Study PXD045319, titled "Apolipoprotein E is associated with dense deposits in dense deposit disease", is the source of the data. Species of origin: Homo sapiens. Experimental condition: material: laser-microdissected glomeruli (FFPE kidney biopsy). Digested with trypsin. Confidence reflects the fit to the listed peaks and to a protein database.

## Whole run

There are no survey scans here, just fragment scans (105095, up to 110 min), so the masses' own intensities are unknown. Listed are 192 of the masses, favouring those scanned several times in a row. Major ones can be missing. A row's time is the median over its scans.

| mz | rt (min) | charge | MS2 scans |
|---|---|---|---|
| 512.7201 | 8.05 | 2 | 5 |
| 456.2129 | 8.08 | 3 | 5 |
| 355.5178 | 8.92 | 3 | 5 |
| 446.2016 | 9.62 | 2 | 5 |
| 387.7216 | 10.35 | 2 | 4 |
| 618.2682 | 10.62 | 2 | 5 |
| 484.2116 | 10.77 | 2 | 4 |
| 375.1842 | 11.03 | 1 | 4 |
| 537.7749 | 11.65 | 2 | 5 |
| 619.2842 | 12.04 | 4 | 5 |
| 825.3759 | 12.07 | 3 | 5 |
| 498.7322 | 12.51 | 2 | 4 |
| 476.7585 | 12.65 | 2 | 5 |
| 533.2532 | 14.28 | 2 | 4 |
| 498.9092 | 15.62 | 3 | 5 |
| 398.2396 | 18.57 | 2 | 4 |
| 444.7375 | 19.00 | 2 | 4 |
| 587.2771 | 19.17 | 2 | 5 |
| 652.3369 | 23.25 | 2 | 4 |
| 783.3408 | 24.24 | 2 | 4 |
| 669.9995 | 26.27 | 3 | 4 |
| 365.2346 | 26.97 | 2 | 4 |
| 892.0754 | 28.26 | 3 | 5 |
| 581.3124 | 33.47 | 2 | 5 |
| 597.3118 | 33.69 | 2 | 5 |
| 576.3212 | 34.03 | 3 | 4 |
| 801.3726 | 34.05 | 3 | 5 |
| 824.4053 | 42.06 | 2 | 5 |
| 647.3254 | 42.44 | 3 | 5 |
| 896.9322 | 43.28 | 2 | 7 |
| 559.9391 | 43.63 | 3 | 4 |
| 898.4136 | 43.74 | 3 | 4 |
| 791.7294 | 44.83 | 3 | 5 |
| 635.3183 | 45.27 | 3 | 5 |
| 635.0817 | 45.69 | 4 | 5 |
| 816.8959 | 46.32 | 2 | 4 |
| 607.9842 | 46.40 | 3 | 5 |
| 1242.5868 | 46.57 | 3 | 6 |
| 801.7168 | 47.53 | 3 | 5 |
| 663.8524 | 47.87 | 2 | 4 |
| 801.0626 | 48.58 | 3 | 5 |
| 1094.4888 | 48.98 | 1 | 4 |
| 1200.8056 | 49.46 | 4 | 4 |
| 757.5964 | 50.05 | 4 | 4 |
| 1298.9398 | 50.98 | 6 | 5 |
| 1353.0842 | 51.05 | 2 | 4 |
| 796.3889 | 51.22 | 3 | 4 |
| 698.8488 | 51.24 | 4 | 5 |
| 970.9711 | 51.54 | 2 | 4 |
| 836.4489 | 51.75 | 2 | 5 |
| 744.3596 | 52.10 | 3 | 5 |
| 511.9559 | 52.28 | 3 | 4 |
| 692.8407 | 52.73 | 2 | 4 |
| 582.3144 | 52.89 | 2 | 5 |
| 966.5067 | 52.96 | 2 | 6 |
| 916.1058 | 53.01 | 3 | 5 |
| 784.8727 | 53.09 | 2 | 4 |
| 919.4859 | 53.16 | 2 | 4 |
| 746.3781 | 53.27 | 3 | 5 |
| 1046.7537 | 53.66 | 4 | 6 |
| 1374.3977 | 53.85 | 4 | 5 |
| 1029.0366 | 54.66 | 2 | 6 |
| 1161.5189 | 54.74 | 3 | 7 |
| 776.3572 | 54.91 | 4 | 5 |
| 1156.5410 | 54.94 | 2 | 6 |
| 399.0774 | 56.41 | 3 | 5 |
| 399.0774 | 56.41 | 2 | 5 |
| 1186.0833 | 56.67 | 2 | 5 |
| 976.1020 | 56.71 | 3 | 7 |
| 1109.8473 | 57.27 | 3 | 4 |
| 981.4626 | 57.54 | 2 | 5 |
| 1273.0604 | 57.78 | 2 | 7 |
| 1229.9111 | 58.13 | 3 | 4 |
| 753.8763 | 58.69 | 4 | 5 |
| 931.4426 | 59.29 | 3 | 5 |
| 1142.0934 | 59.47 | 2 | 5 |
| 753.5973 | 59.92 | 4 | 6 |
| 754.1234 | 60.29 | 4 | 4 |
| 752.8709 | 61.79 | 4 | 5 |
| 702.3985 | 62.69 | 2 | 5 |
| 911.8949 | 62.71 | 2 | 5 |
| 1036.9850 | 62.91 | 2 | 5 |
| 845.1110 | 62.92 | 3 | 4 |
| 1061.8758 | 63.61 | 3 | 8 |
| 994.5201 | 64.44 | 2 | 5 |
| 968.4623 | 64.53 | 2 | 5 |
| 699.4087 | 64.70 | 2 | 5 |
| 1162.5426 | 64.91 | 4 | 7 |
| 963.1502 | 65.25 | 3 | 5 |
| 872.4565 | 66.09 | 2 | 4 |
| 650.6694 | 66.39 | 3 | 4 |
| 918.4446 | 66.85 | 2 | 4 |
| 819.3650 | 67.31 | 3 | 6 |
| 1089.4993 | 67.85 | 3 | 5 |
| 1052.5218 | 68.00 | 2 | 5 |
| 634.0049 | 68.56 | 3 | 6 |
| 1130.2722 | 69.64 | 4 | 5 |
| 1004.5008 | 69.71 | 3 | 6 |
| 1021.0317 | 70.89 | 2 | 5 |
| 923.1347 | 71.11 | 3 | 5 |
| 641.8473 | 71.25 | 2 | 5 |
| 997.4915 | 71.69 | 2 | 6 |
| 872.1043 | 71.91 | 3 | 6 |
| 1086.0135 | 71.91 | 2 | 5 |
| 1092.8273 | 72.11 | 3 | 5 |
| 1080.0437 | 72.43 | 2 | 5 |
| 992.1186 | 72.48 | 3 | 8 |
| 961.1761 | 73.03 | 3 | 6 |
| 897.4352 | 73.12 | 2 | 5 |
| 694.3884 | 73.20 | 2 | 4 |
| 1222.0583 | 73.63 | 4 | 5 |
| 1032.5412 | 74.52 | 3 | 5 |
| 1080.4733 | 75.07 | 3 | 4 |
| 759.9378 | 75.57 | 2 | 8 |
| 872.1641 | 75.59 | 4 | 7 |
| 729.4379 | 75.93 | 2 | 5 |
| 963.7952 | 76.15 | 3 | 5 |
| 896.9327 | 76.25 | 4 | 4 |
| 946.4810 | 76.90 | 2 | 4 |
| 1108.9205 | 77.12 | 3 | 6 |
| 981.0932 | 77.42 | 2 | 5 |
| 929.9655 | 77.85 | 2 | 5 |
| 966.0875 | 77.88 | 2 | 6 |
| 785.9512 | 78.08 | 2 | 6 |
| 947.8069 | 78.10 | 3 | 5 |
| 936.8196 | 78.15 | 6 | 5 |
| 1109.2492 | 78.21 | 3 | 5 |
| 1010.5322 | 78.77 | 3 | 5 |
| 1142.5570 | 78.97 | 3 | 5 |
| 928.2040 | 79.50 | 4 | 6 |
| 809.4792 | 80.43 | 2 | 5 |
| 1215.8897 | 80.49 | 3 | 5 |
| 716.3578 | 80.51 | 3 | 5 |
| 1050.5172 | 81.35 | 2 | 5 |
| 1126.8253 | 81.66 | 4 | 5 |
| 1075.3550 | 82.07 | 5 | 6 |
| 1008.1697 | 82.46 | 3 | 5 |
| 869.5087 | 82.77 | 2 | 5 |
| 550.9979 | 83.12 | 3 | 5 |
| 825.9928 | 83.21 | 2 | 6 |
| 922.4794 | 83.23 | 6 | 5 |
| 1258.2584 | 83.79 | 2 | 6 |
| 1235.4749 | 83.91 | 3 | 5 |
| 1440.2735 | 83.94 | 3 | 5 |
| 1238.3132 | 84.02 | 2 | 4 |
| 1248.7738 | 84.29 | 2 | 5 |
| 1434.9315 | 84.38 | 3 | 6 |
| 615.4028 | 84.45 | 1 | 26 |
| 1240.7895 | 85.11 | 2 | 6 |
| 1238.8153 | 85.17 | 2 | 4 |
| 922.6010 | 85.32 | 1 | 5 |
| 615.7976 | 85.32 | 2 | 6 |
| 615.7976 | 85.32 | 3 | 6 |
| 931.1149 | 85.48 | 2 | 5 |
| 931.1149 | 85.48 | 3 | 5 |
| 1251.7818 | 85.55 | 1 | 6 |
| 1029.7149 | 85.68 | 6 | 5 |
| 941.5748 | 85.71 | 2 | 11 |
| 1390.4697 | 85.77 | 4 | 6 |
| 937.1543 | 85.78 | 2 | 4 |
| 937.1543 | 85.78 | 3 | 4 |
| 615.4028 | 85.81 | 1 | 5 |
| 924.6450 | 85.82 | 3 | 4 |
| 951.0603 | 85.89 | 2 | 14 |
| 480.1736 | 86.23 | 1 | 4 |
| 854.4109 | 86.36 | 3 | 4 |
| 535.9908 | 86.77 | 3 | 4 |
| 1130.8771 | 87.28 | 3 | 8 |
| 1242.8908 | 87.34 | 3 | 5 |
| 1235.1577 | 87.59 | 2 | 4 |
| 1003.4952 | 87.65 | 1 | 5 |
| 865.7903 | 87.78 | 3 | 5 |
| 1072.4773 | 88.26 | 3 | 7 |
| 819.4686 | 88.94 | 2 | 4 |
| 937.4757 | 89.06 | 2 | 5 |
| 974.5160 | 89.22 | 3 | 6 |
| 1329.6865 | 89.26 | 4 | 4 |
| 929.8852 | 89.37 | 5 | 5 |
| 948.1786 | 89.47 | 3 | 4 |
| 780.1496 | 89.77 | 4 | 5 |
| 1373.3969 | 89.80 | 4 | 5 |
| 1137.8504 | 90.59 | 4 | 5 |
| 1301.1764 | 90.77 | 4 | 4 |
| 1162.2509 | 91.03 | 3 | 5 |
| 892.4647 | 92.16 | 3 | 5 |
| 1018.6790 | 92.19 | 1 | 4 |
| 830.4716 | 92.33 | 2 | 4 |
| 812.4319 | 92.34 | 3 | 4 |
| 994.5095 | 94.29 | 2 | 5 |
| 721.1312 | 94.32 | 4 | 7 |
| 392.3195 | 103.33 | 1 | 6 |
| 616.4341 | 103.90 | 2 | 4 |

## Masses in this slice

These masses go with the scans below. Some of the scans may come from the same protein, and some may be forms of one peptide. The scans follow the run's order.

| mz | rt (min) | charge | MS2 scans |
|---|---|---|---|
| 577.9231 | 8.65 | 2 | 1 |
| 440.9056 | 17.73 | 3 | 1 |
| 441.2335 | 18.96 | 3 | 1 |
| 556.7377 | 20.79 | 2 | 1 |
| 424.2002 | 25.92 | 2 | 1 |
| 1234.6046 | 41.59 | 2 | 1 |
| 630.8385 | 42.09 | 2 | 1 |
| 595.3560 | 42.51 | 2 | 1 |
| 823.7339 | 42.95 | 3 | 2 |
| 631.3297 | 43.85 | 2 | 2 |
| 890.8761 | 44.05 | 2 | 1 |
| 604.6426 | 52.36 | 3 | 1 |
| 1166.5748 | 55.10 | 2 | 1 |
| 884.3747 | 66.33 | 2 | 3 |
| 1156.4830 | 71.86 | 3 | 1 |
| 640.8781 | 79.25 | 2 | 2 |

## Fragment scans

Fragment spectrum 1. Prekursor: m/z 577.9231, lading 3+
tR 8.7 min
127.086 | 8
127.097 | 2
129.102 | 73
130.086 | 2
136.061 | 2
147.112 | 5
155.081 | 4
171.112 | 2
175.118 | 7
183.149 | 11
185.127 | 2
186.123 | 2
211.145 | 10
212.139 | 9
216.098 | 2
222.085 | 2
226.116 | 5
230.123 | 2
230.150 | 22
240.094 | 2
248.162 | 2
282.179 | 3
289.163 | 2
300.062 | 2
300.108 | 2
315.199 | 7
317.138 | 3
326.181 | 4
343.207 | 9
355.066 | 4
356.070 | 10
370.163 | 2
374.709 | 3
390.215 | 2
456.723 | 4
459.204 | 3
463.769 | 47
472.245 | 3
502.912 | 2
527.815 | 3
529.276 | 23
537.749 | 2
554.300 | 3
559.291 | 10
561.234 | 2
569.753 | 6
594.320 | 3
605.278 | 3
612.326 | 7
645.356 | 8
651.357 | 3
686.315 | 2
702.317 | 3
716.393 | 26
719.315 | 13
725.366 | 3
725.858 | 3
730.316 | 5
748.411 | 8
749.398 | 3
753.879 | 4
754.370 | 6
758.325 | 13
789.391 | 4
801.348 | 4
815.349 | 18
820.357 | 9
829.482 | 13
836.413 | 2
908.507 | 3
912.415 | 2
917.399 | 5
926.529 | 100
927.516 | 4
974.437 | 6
Marked peaks: y1 175.118; b2-NH3 300.108; b2 317.138; y3-NH3 326.181; y3 343.207; y8++ 459.204; y4 472.245; y5 559.291; y6 719.315; b6 758.325; b7 815.349; y7 820.357; b8 912.415; y8 917.399; y9 974.437
Candidates, best first:
* C(cam)RPN(deam)TQGPTC(cam)SEPAR (confidence 0.50)
* C(cam)RPNTQ(deam)GPTC(cam)SEPAR (confidence 0.45)
Positional isomers that this scan does not fully resolve.
From: Laminin subunit alpha-5 (LAMA5, O15230)

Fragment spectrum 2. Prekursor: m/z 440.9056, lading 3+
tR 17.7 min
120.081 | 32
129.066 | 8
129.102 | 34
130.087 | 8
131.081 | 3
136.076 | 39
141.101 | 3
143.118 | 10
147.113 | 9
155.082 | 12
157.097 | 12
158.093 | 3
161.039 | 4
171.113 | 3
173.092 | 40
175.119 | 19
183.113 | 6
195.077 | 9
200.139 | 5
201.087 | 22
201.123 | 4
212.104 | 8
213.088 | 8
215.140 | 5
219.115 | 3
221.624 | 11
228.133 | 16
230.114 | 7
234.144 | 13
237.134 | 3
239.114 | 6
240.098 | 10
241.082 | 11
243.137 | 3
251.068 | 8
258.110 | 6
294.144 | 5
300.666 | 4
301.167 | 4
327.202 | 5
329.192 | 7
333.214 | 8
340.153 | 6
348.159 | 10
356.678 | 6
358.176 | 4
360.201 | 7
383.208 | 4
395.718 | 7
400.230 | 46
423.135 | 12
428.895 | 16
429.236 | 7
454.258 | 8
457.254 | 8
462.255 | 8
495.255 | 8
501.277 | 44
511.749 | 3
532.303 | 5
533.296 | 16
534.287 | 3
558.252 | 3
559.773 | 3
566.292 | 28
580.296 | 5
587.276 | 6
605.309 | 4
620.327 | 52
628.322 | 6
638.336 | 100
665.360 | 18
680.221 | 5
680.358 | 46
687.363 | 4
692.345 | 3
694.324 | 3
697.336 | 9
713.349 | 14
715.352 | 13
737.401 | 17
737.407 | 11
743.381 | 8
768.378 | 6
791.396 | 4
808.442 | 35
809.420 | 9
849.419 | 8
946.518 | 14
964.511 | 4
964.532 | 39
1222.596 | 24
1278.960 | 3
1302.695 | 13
Marked peaks: int. VG-CO 129.102; int. VA-CO 143.118; int. VG 157.097; y1-NH3 158.093; int. VA 171.113; y1 175.119; int. GVA 228.133; a2 230.114; int. VH 237.134; int. HT 239.114; b2-H2O 240.098; b2-NH3 241.082; b2 258.110; int. VGVA 327.202; b3-NH3 340.153; y6-H2O++ 360.201; y3-NH3 383.208; y7-H2O++ 395.718; y3 400.230; y8++ 454.258; b5-H2O 495.255; y4 501.277; y10++ 532.303; b6-H2O 566.292; y5-H2O 620.327; y5 638.336; b7-H2O 665.360; y6 737.407; y7 808.442; y9-H2O 946.518; y9 964.532
Candidates, best first:
* QEVGVAVHTPQR (confidence 0.99)
From: Laminin subunit alpha-5 (LAMA5, O15230)

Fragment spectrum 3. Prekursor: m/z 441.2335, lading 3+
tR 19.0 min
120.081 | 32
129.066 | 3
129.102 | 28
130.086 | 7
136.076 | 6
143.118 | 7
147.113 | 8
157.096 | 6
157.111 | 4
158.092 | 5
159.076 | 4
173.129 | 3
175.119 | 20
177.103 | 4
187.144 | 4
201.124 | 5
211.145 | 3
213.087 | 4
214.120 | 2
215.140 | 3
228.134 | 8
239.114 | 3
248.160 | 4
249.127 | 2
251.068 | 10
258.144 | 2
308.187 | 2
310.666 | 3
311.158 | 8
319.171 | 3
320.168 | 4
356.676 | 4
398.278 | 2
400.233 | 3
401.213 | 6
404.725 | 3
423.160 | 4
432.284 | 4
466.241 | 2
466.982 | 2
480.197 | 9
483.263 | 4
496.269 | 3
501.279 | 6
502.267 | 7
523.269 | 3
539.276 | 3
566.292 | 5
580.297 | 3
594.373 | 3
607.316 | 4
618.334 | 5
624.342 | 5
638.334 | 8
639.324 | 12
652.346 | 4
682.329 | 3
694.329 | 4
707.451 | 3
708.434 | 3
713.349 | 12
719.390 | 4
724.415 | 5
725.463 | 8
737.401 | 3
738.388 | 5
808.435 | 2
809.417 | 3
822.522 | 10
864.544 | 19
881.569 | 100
Compared with scan 2, the neutral mass is about 0.98 Da heavier. Shared peaks include scan 2's y1. Shifted by that mass: scan 2's y3 to 401.213, y4 to 502.267, y5 to 639.324, y6 to 738.388, y7 to 809.417.
Marked peaks: y1-NH3 158.092; y1 175.119; y5-H2O++ 311.158; y5++ 320.168; y3 401.213; y9++ 483.263; y4 502.267; b6-H2O 566.292; y5 639.324; y6 738.388; y7 809.417
Candidates, best first:
* QEVGVAVHTPQ(deam)R (confidence 0.95)
From: Laminin subunit alpha-5 (LAMA5, O15230)

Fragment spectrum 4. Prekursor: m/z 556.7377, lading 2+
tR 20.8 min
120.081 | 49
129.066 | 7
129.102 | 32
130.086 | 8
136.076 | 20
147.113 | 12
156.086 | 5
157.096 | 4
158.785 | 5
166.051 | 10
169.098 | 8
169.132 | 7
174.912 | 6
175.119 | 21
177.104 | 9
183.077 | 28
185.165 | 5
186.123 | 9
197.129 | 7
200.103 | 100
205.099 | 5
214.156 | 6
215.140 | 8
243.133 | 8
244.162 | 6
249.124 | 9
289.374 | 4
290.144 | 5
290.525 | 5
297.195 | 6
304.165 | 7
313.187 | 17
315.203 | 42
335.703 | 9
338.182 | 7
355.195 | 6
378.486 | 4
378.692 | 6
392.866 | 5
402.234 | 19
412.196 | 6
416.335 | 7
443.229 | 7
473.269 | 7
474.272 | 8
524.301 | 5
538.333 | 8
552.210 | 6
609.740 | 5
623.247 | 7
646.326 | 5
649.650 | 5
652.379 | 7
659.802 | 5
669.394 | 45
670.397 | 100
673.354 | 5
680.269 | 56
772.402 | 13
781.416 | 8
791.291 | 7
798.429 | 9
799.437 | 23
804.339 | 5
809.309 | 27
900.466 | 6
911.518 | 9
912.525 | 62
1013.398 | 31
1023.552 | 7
Marked peaks: nothing assigned
Candidates, best first: unknown

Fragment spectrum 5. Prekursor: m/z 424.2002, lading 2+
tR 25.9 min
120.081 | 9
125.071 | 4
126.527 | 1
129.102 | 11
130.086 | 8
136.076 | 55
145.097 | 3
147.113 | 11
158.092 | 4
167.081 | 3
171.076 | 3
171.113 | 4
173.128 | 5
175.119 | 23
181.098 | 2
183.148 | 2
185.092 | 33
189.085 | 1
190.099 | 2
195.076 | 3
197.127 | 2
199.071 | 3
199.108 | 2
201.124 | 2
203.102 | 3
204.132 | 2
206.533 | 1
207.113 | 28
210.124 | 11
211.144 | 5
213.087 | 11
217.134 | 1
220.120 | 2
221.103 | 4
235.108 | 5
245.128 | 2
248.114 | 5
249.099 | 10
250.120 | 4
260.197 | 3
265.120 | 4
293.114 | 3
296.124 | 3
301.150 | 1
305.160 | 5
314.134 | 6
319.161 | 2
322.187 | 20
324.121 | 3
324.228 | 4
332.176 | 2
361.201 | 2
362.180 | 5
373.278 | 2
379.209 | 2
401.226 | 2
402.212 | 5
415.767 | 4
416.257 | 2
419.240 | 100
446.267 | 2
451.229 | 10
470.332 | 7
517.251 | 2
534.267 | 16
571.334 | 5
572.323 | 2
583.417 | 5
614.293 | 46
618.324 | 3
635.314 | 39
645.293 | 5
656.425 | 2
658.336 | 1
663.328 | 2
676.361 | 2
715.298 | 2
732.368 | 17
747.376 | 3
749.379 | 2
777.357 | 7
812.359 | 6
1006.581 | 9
Marked peaks: F immonium 120.081; y1-NH3 158.092; int. PT-CO 171.113; y1 175.119; int. PT-H2O 181.098; a2 185.092; b2-H2O 195.076; int. PT 199.108; b2 213.087; int. PF-CO 217.134; int. PF 245.128; b3-H2O 296.124; y2-NH3 305.160; b3 314.134; y2 322.187; y3-H2O 401.226; y3-NH3 402.212; y3 419.240; y4 534.267; y5 635.314; y6 732.368
Candidates, best first:
* DPTDPFR (confidence 0.99)
From: Laminin subunit alpha-5 (LAMA5, O15230)

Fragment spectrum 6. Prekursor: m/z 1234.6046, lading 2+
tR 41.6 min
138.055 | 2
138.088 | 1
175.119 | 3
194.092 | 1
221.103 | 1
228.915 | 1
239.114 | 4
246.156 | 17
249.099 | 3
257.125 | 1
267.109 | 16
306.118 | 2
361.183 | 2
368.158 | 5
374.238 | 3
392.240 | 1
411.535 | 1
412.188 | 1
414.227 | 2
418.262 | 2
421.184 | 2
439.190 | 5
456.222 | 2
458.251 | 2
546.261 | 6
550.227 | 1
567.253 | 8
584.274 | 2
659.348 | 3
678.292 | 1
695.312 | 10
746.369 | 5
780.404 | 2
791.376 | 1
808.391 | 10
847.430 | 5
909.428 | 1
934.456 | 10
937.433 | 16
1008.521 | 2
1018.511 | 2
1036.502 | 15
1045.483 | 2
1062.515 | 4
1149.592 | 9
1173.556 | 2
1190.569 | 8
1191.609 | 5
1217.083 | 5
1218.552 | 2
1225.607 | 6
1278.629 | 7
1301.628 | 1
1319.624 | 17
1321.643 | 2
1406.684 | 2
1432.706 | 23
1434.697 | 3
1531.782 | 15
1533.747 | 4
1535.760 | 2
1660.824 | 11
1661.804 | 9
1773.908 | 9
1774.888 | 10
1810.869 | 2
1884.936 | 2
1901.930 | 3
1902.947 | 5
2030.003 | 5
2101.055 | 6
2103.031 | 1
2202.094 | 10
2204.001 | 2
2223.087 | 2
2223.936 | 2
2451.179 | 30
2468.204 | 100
Marked peaks: y1 175.119; a2 239.114; y2 246.156; b2-H2O 249.099; int. QQ 257.125; b2 267.109; y3 361.183; b3 368.158; b4-H2O 421.184; b4 439.190; y5 546.261; b5-NH3 550.227; b5 567.253; y6 659.348; b6-NH3 678.292; b6 695.312; y7 746.369; a7 780.404; b7-NH3 791.376; b7 808.391; y8 847.430; y9 934.456; b8 937.433; b9-H2O 1018.511; b9 1036.502; y10-NH3 1045.483; y10 1062.515; b10 1149.592; y11-NH3 1173.556; y11 1190.569; precursor-H2O++ 1225.607; b11 1278.629; y12-H2O 1301.628; y12 1319.624; b12 1406.684; y13 1432.706; y14 1531.782; y15 1660.824; y16 1773.908; y17-NH3 1884.936; y17 1901.930; y17 iso1 1902.947; y18 2030.003; y19 2101.055; y20 2202.094; b20 2223.087; precursor 2468.204
Candidates, best first:
* HETAQQLEVLEQQSTSLGQDAR (confidence 0.99)
From: Laminin subunit alpha-5 (LAMA5, O15230)

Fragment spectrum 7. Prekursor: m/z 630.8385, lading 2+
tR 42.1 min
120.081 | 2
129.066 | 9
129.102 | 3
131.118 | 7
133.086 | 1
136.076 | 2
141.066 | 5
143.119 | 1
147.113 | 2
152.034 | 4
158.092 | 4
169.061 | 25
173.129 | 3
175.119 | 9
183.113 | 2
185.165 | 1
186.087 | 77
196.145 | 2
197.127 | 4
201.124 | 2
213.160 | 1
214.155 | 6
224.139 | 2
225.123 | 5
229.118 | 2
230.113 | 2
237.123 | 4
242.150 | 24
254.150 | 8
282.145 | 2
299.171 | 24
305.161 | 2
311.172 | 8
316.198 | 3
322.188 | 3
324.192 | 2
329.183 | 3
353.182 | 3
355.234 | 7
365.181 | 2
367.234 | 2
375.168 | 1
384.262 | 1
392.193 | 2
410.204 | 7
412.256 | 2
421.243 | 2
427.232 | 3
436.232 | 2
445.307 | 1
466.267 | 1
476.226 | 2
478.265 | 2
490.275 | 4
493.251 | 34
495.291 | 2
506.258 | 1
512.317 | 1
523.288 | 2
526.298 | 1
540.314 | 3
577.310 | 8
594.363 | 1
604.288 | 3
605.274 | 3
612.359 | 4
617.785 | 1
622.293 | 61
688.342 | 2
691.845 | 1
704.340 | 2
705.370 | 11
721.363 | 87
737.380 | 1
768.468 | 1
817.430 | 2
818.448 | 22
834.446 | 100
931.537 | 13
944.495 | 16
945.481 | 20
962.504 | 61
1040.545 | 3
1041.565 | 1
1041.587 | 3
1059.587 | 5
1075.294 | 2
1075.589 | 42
Marked peaks: F immonium 120.081; a2 158.092; b2-NH3 169.061; y1 175.119; int. LV-CO 185.165; b2 186.087; int. VE-CO 201.124; int. LV 213.160; int. QL-CO 214.155; int. VE 229.118; int. QL 242.150; b3-NH3 282.145; b3 299.171; y2-NH3 305.161; y2 322.188; int. LQL 355.234; b4-NH3 410.204; b4 427.232; y3 436.232; y4-NH3 476.226; y4 493.251; a5 512.317; b5-NH3 523.288; b5 540.314; y5-H2O 604.288; y5-NH3 605.274; y5 622.293; y6-NH3 704.340; y6 721.363; y7 834.446; y8-H2O 944.495; y8-NH3 945.481; y8 962.504; y9 1075.589
Candidates, best first:
* GQLQLVEGNFR (confidence 0.99)
From: Laminin subunit alpha-5 (LAMA5, O15230)

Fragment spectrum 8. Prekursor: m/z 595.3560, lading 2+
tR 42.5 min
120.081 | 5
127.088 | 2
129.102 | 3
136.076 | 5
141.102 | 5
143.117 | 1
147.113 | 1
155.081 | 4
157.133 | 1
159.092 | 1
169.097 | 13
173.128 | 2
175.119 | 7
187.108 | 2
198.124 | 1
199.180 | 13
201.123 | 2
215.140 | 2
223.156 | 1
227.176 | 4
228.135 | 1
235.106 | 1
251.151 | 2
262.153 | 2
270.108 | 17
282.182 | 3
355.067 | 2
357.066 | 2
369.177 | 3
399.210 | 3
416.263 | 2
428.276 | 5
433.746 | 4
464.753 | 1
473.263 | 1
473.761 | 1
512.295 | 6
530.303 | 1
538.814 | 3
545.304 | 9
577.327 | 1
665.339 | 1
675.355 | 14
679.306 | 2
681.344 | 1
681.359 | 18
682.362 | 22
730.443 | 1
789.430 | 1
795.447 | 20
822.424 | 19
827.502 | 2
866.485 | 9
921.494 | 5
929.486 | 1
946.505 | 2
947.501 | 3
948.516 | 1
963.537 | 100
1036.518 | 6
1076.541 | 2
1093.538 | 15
Marked peaks: int. PA-CO 141.102; int. PA 169.097; y1 175.119; a2 199.180; int. IH-CO 223.156; b2 227.176; int. IH 251.151; int. LPA 282.182; y3 416.263; y7++ 433.746; y8-H2O++ 473.263; y8-NH3++ 473.761; y9-NH3++ 530.303; y9++ 538.814; y4 545.304; y5-NH3 665.339; y5 682.362; y6 795.447; y7 866.485; y8-NH3 946.505; y8 963.537
Candidates, best first:
* LLPAIHEQLR (confidence 0.99)
From: Laminin subunit alpha-5 (LAMA5, O15230)

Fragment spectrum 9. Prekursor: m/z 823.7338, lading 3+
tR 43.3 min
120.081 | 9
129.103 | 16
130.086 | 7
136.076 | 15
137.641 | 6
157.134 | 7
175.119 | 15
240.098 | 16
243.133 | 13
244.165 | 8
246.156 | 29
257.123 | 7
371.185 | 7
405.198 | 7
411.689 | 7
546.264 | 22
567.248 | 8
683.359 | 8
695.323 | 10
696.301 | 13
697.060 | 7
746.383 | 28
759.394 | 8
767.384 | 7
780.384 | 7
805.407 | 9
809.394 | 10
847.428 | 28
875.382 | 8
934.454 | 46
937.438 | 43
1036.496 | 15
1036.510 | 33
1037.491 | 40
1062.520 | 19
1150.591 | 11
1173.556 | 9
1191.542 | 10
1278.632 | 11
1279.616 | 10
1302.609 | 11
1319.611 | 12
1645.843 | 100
Relative to scan 6, this peptide measures about 0.98 Da heavier. Shared peaks include scan 6's y1, y2, y5, y7, y8, y9, y10 and y12. Moved by the same mass: that scan's b6 to 696.301, b7 to 809.394, b9 to 1037.491, b10 to 1150.591, b11 to 1279.616.
Marked peaks: y1 175.119; int. Q(deam)L 243.133; y2 246.156; int. QQ 257.123; b7++ 405.198; y5 546.264; b5 567.248; b12-H2O++ 695.323; b6 696.301; y7 746.383; b7 809.394; y8 847.428; y9 934.454; b9 1037.491; y10 1062.520; b10 1150.591; y11-NH3 1173.556; b11 1279.616; y12-NH3 1302.609; y12 1319.611
Candidates, best first:
* HETAQQ(deam)LEVLEQQSTSLGQDAR (confidence 0.70)
* HETAQQLEVLEQ(deam)QSTSLGQDAR (confidence 0.10)
* HETAQ(deam)QLEVLEQQSTSLGQDAR (confidence 0.10)
Positional isomers that this scan does not fully resolve.
From: Laminin subunit alpha-5 (LAMA5, O15230)

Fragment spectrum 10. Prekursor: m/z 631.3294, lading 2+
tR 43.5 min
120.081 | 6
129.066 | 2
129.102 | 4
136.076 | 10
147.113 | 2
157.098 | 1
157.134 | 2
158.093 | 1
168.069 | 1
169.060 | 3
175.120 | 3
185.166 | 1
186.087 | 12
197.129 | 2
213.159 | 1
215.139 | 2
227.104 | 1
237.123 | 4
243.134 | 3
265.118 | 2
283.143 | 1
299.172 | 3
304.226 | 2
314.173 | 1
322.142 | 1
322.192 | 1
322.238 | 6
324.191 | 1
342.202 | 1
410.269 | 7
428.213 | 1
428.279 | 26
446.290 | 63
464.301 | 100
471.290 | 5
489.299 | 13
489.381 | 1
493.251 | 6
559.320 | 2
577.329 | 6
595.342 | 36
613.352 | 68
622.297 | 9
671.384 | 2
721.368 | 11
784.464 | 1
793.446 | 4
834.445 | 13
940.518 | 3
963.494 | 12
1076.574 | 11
Against scan 7, this peptide measures about 0.98 Da heavier. Shared peaks include scan 7's b2, b3, y1, y2, y4, y5, y6 and y7. Shifted by that mass: that scan's b4 to 428.213, y8 to 963.494, y9 to 1076.574.
Marked peaks: F immonium 120.081; a2 158.093; b2-NH3 169.060; y1 175.120; b2 186.087; b3 299.172; y2 322.192; b4 428.213; y4 493.251; y5 622.297; y6 721.368; y7 834.445; y8 963.494; y9 1076.574
Candidates, best first:
* GQLQ(deam)LVEGNFR (confidence 0.99)
From: Laminin subunit alpha-5 (LAMA5, O15230)

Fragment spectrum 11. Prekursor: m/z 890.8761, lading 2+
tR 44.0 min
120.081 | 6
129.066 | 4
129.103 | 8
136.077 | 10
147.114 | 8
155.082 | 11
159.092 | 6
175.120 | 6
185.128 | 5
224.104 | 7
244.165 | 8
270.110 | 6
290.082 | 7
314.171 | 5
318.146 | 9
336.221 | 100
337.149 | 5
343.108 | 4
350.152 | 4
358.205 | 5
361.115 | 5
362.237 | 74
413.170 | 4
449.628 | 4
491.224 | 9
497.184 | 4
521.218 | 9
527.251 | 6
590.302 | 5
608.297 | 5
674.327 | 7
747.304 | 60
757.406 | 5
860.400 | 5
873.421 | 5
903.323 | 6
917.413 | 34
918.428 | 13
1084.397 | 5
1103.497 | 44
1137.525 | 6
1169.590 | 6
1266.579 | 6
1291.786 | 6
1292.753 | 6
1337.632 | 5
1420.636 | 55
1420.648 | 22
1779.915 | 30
Marked peaks: Y immonium 136.077; W immonium 159.092; y1 175.120; b2 290.082; int. PGY 318.146; b3-H2O 343.108; b3 361.115; int. PEQ(deam)G 413.170; b5-H2O 497.184; y4 521.218; int. PGYWGL 674.327; y6 747.304; y7 860.400; y8 917.413; y9 1103.497; y10 1266.579; y12 1420.636
Candidates, best first:
* EC(cam)APGYWGLPEQ(deam)GC(cam)R (confidence 0.95)
From: Laminin subunit alpha-5 (LAMA5, O15230)

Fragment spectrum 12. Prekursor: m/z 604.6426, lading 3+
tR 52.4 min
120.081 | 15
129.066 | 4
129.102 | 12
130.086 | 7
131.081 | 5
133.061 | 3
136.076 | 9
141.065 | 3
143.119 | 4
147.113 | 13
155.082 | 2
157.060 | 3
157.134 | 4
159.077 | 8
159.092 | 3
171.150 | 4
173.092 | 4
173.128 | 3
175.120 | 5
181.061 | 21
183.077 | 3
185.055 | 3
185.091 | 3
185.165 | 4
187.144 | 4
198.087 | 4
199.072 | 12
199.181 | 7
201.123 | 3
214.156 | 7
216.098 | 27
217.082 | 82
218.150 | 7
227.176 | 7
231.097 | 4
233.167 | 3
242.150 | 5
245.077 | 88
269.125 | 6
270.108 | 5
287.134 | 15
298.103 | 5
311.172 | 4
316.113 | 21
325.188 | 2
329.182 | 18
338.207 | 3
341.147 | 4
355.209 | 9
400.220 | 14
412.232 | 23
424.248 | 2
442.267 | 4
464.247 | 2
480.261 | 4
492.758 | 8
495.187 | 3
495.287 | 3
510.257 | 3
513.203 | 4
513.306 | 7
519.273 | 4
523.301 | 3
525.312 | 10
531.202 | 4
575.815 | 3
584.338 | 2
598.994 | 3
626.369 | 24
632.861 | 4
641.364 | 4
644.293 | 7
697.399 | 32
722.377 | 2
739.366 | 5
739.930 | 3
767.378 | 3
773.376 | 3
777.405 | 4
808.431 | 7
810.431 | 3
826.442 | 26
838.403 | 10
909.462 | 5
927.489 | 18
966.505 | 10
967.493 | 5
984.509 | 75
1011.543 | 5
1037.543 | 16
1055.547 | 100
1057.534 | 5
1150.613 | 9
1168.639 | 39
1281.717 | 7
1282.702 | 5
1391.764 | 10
Marked peaks: int. AG 129.066; y1-H2O 129.102; y1-NH3 130.086; int. AS-CO 131.081; int. AS-H2O 141.065; y1 147.113; int. AT-H2O 155.082; int. AS 159.077; int. AT 173.092; int. SQ-H2O 198.087; int. LL-CO 199.181; y2-NH3 201.123; int. QL-CO 214.156; int. SQ 216.098; a2 217.082; y2 218.150; int. LL 227.176; int. TE 231.097; int. QL 242.150; b2 245.077; int. ASQ-H2O 269.125; int. ASQ 287.134; b3-H2O 298.103; int. SQL-H2O 311.172; b3 316.113; int. SQL 329.182; y3 355.209; int. ASQL 400.220; y4 412.232; int. SQLL 442.267; y9++ 464.247; y10++ 492.758; y11-H2O++ 519.273; y5 525.312; b5 531.202; y12-H2O++ 575.815; y6 626.369; y13++ 641.364; b6 644.293; y7 697.399; b7-H2O 739.366; y8-H2O 808.431; y8 826.442; y9 927.489; y10-H2O 966.505; y10-NH3 967.493; y10 984.509; y11-H2O 1037.543; y11 1055.547; y12-H2O 1150.613; y12 1168.639; y13 1281.717; y14-H2O 1391.764
Candidates, best first:
* DQ(deam)ASQLLAGTEATLGHAK (confidence 0.98)
From: Laminin subunit alpha-5 (LAMA5, O15230)

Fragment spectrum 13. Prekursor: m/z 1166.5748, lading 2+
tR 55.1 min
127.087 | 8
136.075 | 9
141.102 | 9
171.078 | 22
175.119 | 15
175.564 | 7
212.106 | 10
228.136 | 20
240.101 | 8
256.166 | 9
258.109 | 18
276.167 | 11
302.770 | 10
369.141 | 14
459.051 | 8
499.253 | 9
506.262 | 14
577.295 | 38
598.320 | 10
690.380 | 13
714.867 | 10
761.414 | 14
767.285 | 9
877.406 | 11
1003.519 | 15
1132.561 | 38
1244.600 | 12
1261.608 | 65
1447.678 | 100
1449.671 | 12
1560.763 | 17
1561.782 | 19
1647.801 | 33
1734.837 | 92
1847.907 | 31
Marked peaks: y1 175.119; b2 228.136; int. QE-H2O 240.101; int. ALA 256.166; int. QE 258.109; y2 276.167; int. QEQL 499.253; y4 506.262; y5 577.295; b5 598.320; y6 690.380; y7 761.414; y9 1003.519; y10 1132.561; y11 1261.608; y12 1447.678; y13 1560.763; y14 1647.801; y15 1734.837; y16 1847.907
Candidates, best first:
* VQEQLSSLWEENQALATQ(deam)TR (confidence 0.98)
From: Laminin subunit alpha-5 (LAMA5, O15230)

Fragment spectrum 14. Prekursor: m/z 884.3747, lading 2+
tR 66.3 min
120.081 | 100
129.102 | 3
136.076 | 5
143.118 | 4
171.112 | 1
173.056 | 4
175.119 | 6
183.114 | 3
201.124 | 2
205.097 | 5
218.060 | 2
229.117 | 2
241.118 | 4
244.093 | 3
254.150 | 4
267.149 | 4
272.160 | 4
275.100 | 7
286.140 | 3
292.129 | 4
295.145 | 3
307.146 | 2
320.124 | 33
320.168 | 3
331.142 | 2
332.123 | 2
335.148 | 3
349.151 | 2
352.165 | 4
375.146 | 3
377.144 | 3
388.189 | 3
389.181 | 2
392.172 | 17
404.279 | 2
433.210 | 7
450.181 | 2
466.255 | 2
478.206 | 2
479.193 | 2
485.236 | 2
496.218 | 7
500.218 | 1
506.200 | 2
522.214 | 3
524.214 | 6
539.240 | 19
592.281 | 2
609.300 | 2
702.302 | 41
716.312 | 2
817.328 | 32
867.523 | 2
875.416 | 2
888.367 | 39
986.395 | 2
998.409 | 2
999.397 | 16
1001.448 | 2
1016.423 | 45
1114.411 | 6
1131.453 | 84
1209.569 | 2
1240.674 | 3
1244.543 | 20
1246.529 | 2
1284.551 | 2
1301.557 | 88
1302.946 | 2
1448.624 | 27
Marked peaks: F immonium 120.081; Y immonium 136.076; int. GL-CO 143.118; int. GL 171.112; b2 173.056; y1 175.119; int. LD-CO 201.124; int. GF 205.097; int. GC(cam) 218.060; int. LD 229.117; int. DQ 244.093; int. FF-CO 267.149; int. GLD 286.140; a3 292.129; int. FF 295.145; b3 320.124; y2 335.148; int. GFF 352.165; y3-NH3 375.146; y3 392.172; int. FGLD 433.210; a5 496.218; b5-H2O 506.200; y4-NH3 522.214; b5 524.214; y4 539.240; y5 702.302; y6 817.328; y7 888.367; y8-H2O 998.409; y8-NH3 999.397; y8 1016.423; y9 1131.453; y10 1244.543; y11 1301.557; y12 1448.624
Candidates, best first:
* DGFFGLDQADYFGC(cam)R (confidence 0.99)
From: Laminin subunit alpha-5 (LAMA5, O15230)

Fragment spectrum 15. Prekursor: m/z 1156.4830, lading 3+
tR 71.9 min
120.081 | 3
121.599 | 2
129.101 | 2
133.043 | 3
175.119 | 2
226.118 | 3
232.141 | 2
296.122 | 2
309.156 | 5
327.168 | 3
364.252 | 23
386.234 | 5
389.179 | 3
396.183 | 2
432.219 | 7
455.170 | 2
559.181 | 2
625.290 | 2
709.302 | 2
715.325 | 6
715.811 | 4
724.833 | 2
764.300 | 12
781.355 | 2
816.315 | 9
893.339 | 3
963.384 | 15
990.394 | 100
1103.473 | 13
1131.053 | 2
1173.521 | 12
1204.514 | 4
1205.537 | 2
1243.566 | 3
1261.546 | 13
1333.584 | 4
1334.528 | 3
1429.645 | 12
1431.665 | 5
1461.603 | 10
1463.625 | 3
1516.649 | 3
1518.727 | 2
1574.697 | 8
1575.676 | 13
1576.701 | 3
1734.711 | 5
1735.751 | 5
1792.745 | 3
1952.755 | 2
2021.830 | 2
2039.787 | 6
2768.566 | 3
Marked peaks: F immonium 120.081; C(cam) immonium 133.043; y1 175.119; int. APG 226.118; y2 232.141; int. PAGT 327.168; int. APGY 389.179; y4 432.219; int. PEGC(cam)D 559.181; y14++ 715.325; y7 764.300; b7 816.315; y8 893.339; b8 963.384; y9 990.394; y10 1103.473; b10 1173.521; y11 1204.514; y12 1261.546; y14 1429.645; b12 1461.603; y15 1516.649; b13 1574.697; b14 1734.711
Candidates, best first:
* C(pyrocam)APGYFHFPLC(cam)QLC(cam)GC(cam)SPAGTLPEGC(cam)DEAGR (confidence 0.65)
* other (confidence 0.35)
From: Laminin subunit alpha-5 (LAMA5, O15230), if the peptide is right

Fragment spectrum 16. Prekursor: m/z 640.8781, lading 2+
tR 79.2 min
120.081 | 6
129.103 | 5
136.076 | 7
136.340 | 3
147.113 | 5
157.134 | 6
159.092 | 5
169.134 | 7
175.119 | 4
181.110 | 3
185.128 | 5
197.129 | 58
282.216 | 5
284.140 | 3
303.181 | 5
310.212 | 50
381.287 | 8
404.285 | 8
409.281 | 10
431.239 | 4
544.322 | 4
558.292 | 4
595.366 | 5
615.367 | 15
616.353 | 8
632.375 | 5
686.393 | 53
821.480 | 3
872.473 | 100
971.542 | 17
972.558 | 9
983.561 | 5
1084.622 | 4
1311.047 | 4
Marked peaks: int. AL-CO 157.134; W immonium 159.092; a2 169.134; y1 175.119; int. AL 185.128; b2 197.129; a3 282.216; y3 303.181; b3 310.212; a4 381.287; b4 409.281; y4 431.239; y5 544.322; b5 595.366; y6 615.367; y7 686.393; y8 872.473; y9 971.542; y10 1084.622
Candidates, best first:
* (+26)-LGLVWAALQGAR (confidence 0.85)
* other (confidence 0.15)
From: Laminin subunit alpha-5 (LAMA5, O15230)

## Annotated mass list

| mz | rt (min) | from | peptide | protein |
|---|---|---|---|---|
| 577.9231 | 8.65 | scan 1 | C(cam)RPN(deam)TQGPTC(cam)SEPAR (site uncertain) | LAMA5 |
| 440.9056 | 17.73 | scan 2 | QEVGVAVHTPQR | LAMA5 |
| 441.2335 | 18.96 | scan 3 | QEVGVAVHTPQ(deam)R | LAMA5 |
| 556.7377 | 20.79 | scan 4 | unlabelled | - |
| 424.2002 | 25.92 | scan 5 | DPTDPFR | LAMA5 |
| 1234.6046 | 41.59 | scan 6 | HETAQQLEVLEQQSTSLGQDAR | LAMA5 |
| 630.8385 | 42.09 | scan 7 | GQLQLVEGNFR | LAMA5 |
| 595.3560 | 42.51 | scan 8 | LLPAIHEQLR | LAMA5 |
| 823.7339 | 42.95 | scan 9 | HETAQQ(deam)LEVLEQQSTSLGQDAR (site uncertain) | LAMA5 |
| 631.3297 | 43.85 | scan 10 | GQLQ(deam)LVEGNFR | LAMA5 |
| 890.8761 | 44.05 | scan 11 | EC(cam)APGYWGLPEQ(deam)GC(cam)R | LAMA5 |
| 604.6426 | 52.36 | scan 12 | DQ(deam)ASQLLAGTEATLGHAK | LAMA5 |
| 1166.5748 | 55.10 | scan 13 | VQEQLSSLWEENQALATQ(deam)TR | LAMA5 |
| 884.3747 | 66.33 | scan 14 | DGFFGLDQADYFGC(cam)R | LAMA5 |
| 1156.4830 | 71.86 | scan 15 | C(pyrocam)APGYFHFPLC(cam)QLC(cam)GC(cam)SPAGTLPEGC(cam)DEAGR (uncertain) | LAMA5, if the peptide is right |
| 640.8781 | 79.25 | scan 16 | (+26)-LGLVWAALQGAR | LAMA5 |

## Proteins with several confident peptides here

- Scans 1, 2, 3, 5, 6, 7, 8, 9, 10, 11, 12, 13, 14 and 16: 11 peptides of Laminin subunit alpha-5 (LAMA5, O15230). These scans cover residues 313-319, 813-827, 850-864, 1122-1133, 1760-1770, 2101-2115, 2184-2193, 2227-2248, 2259-2276, 2352-2371 and 2583-2594 of its 3695 residues. Scan 15 may belong here too.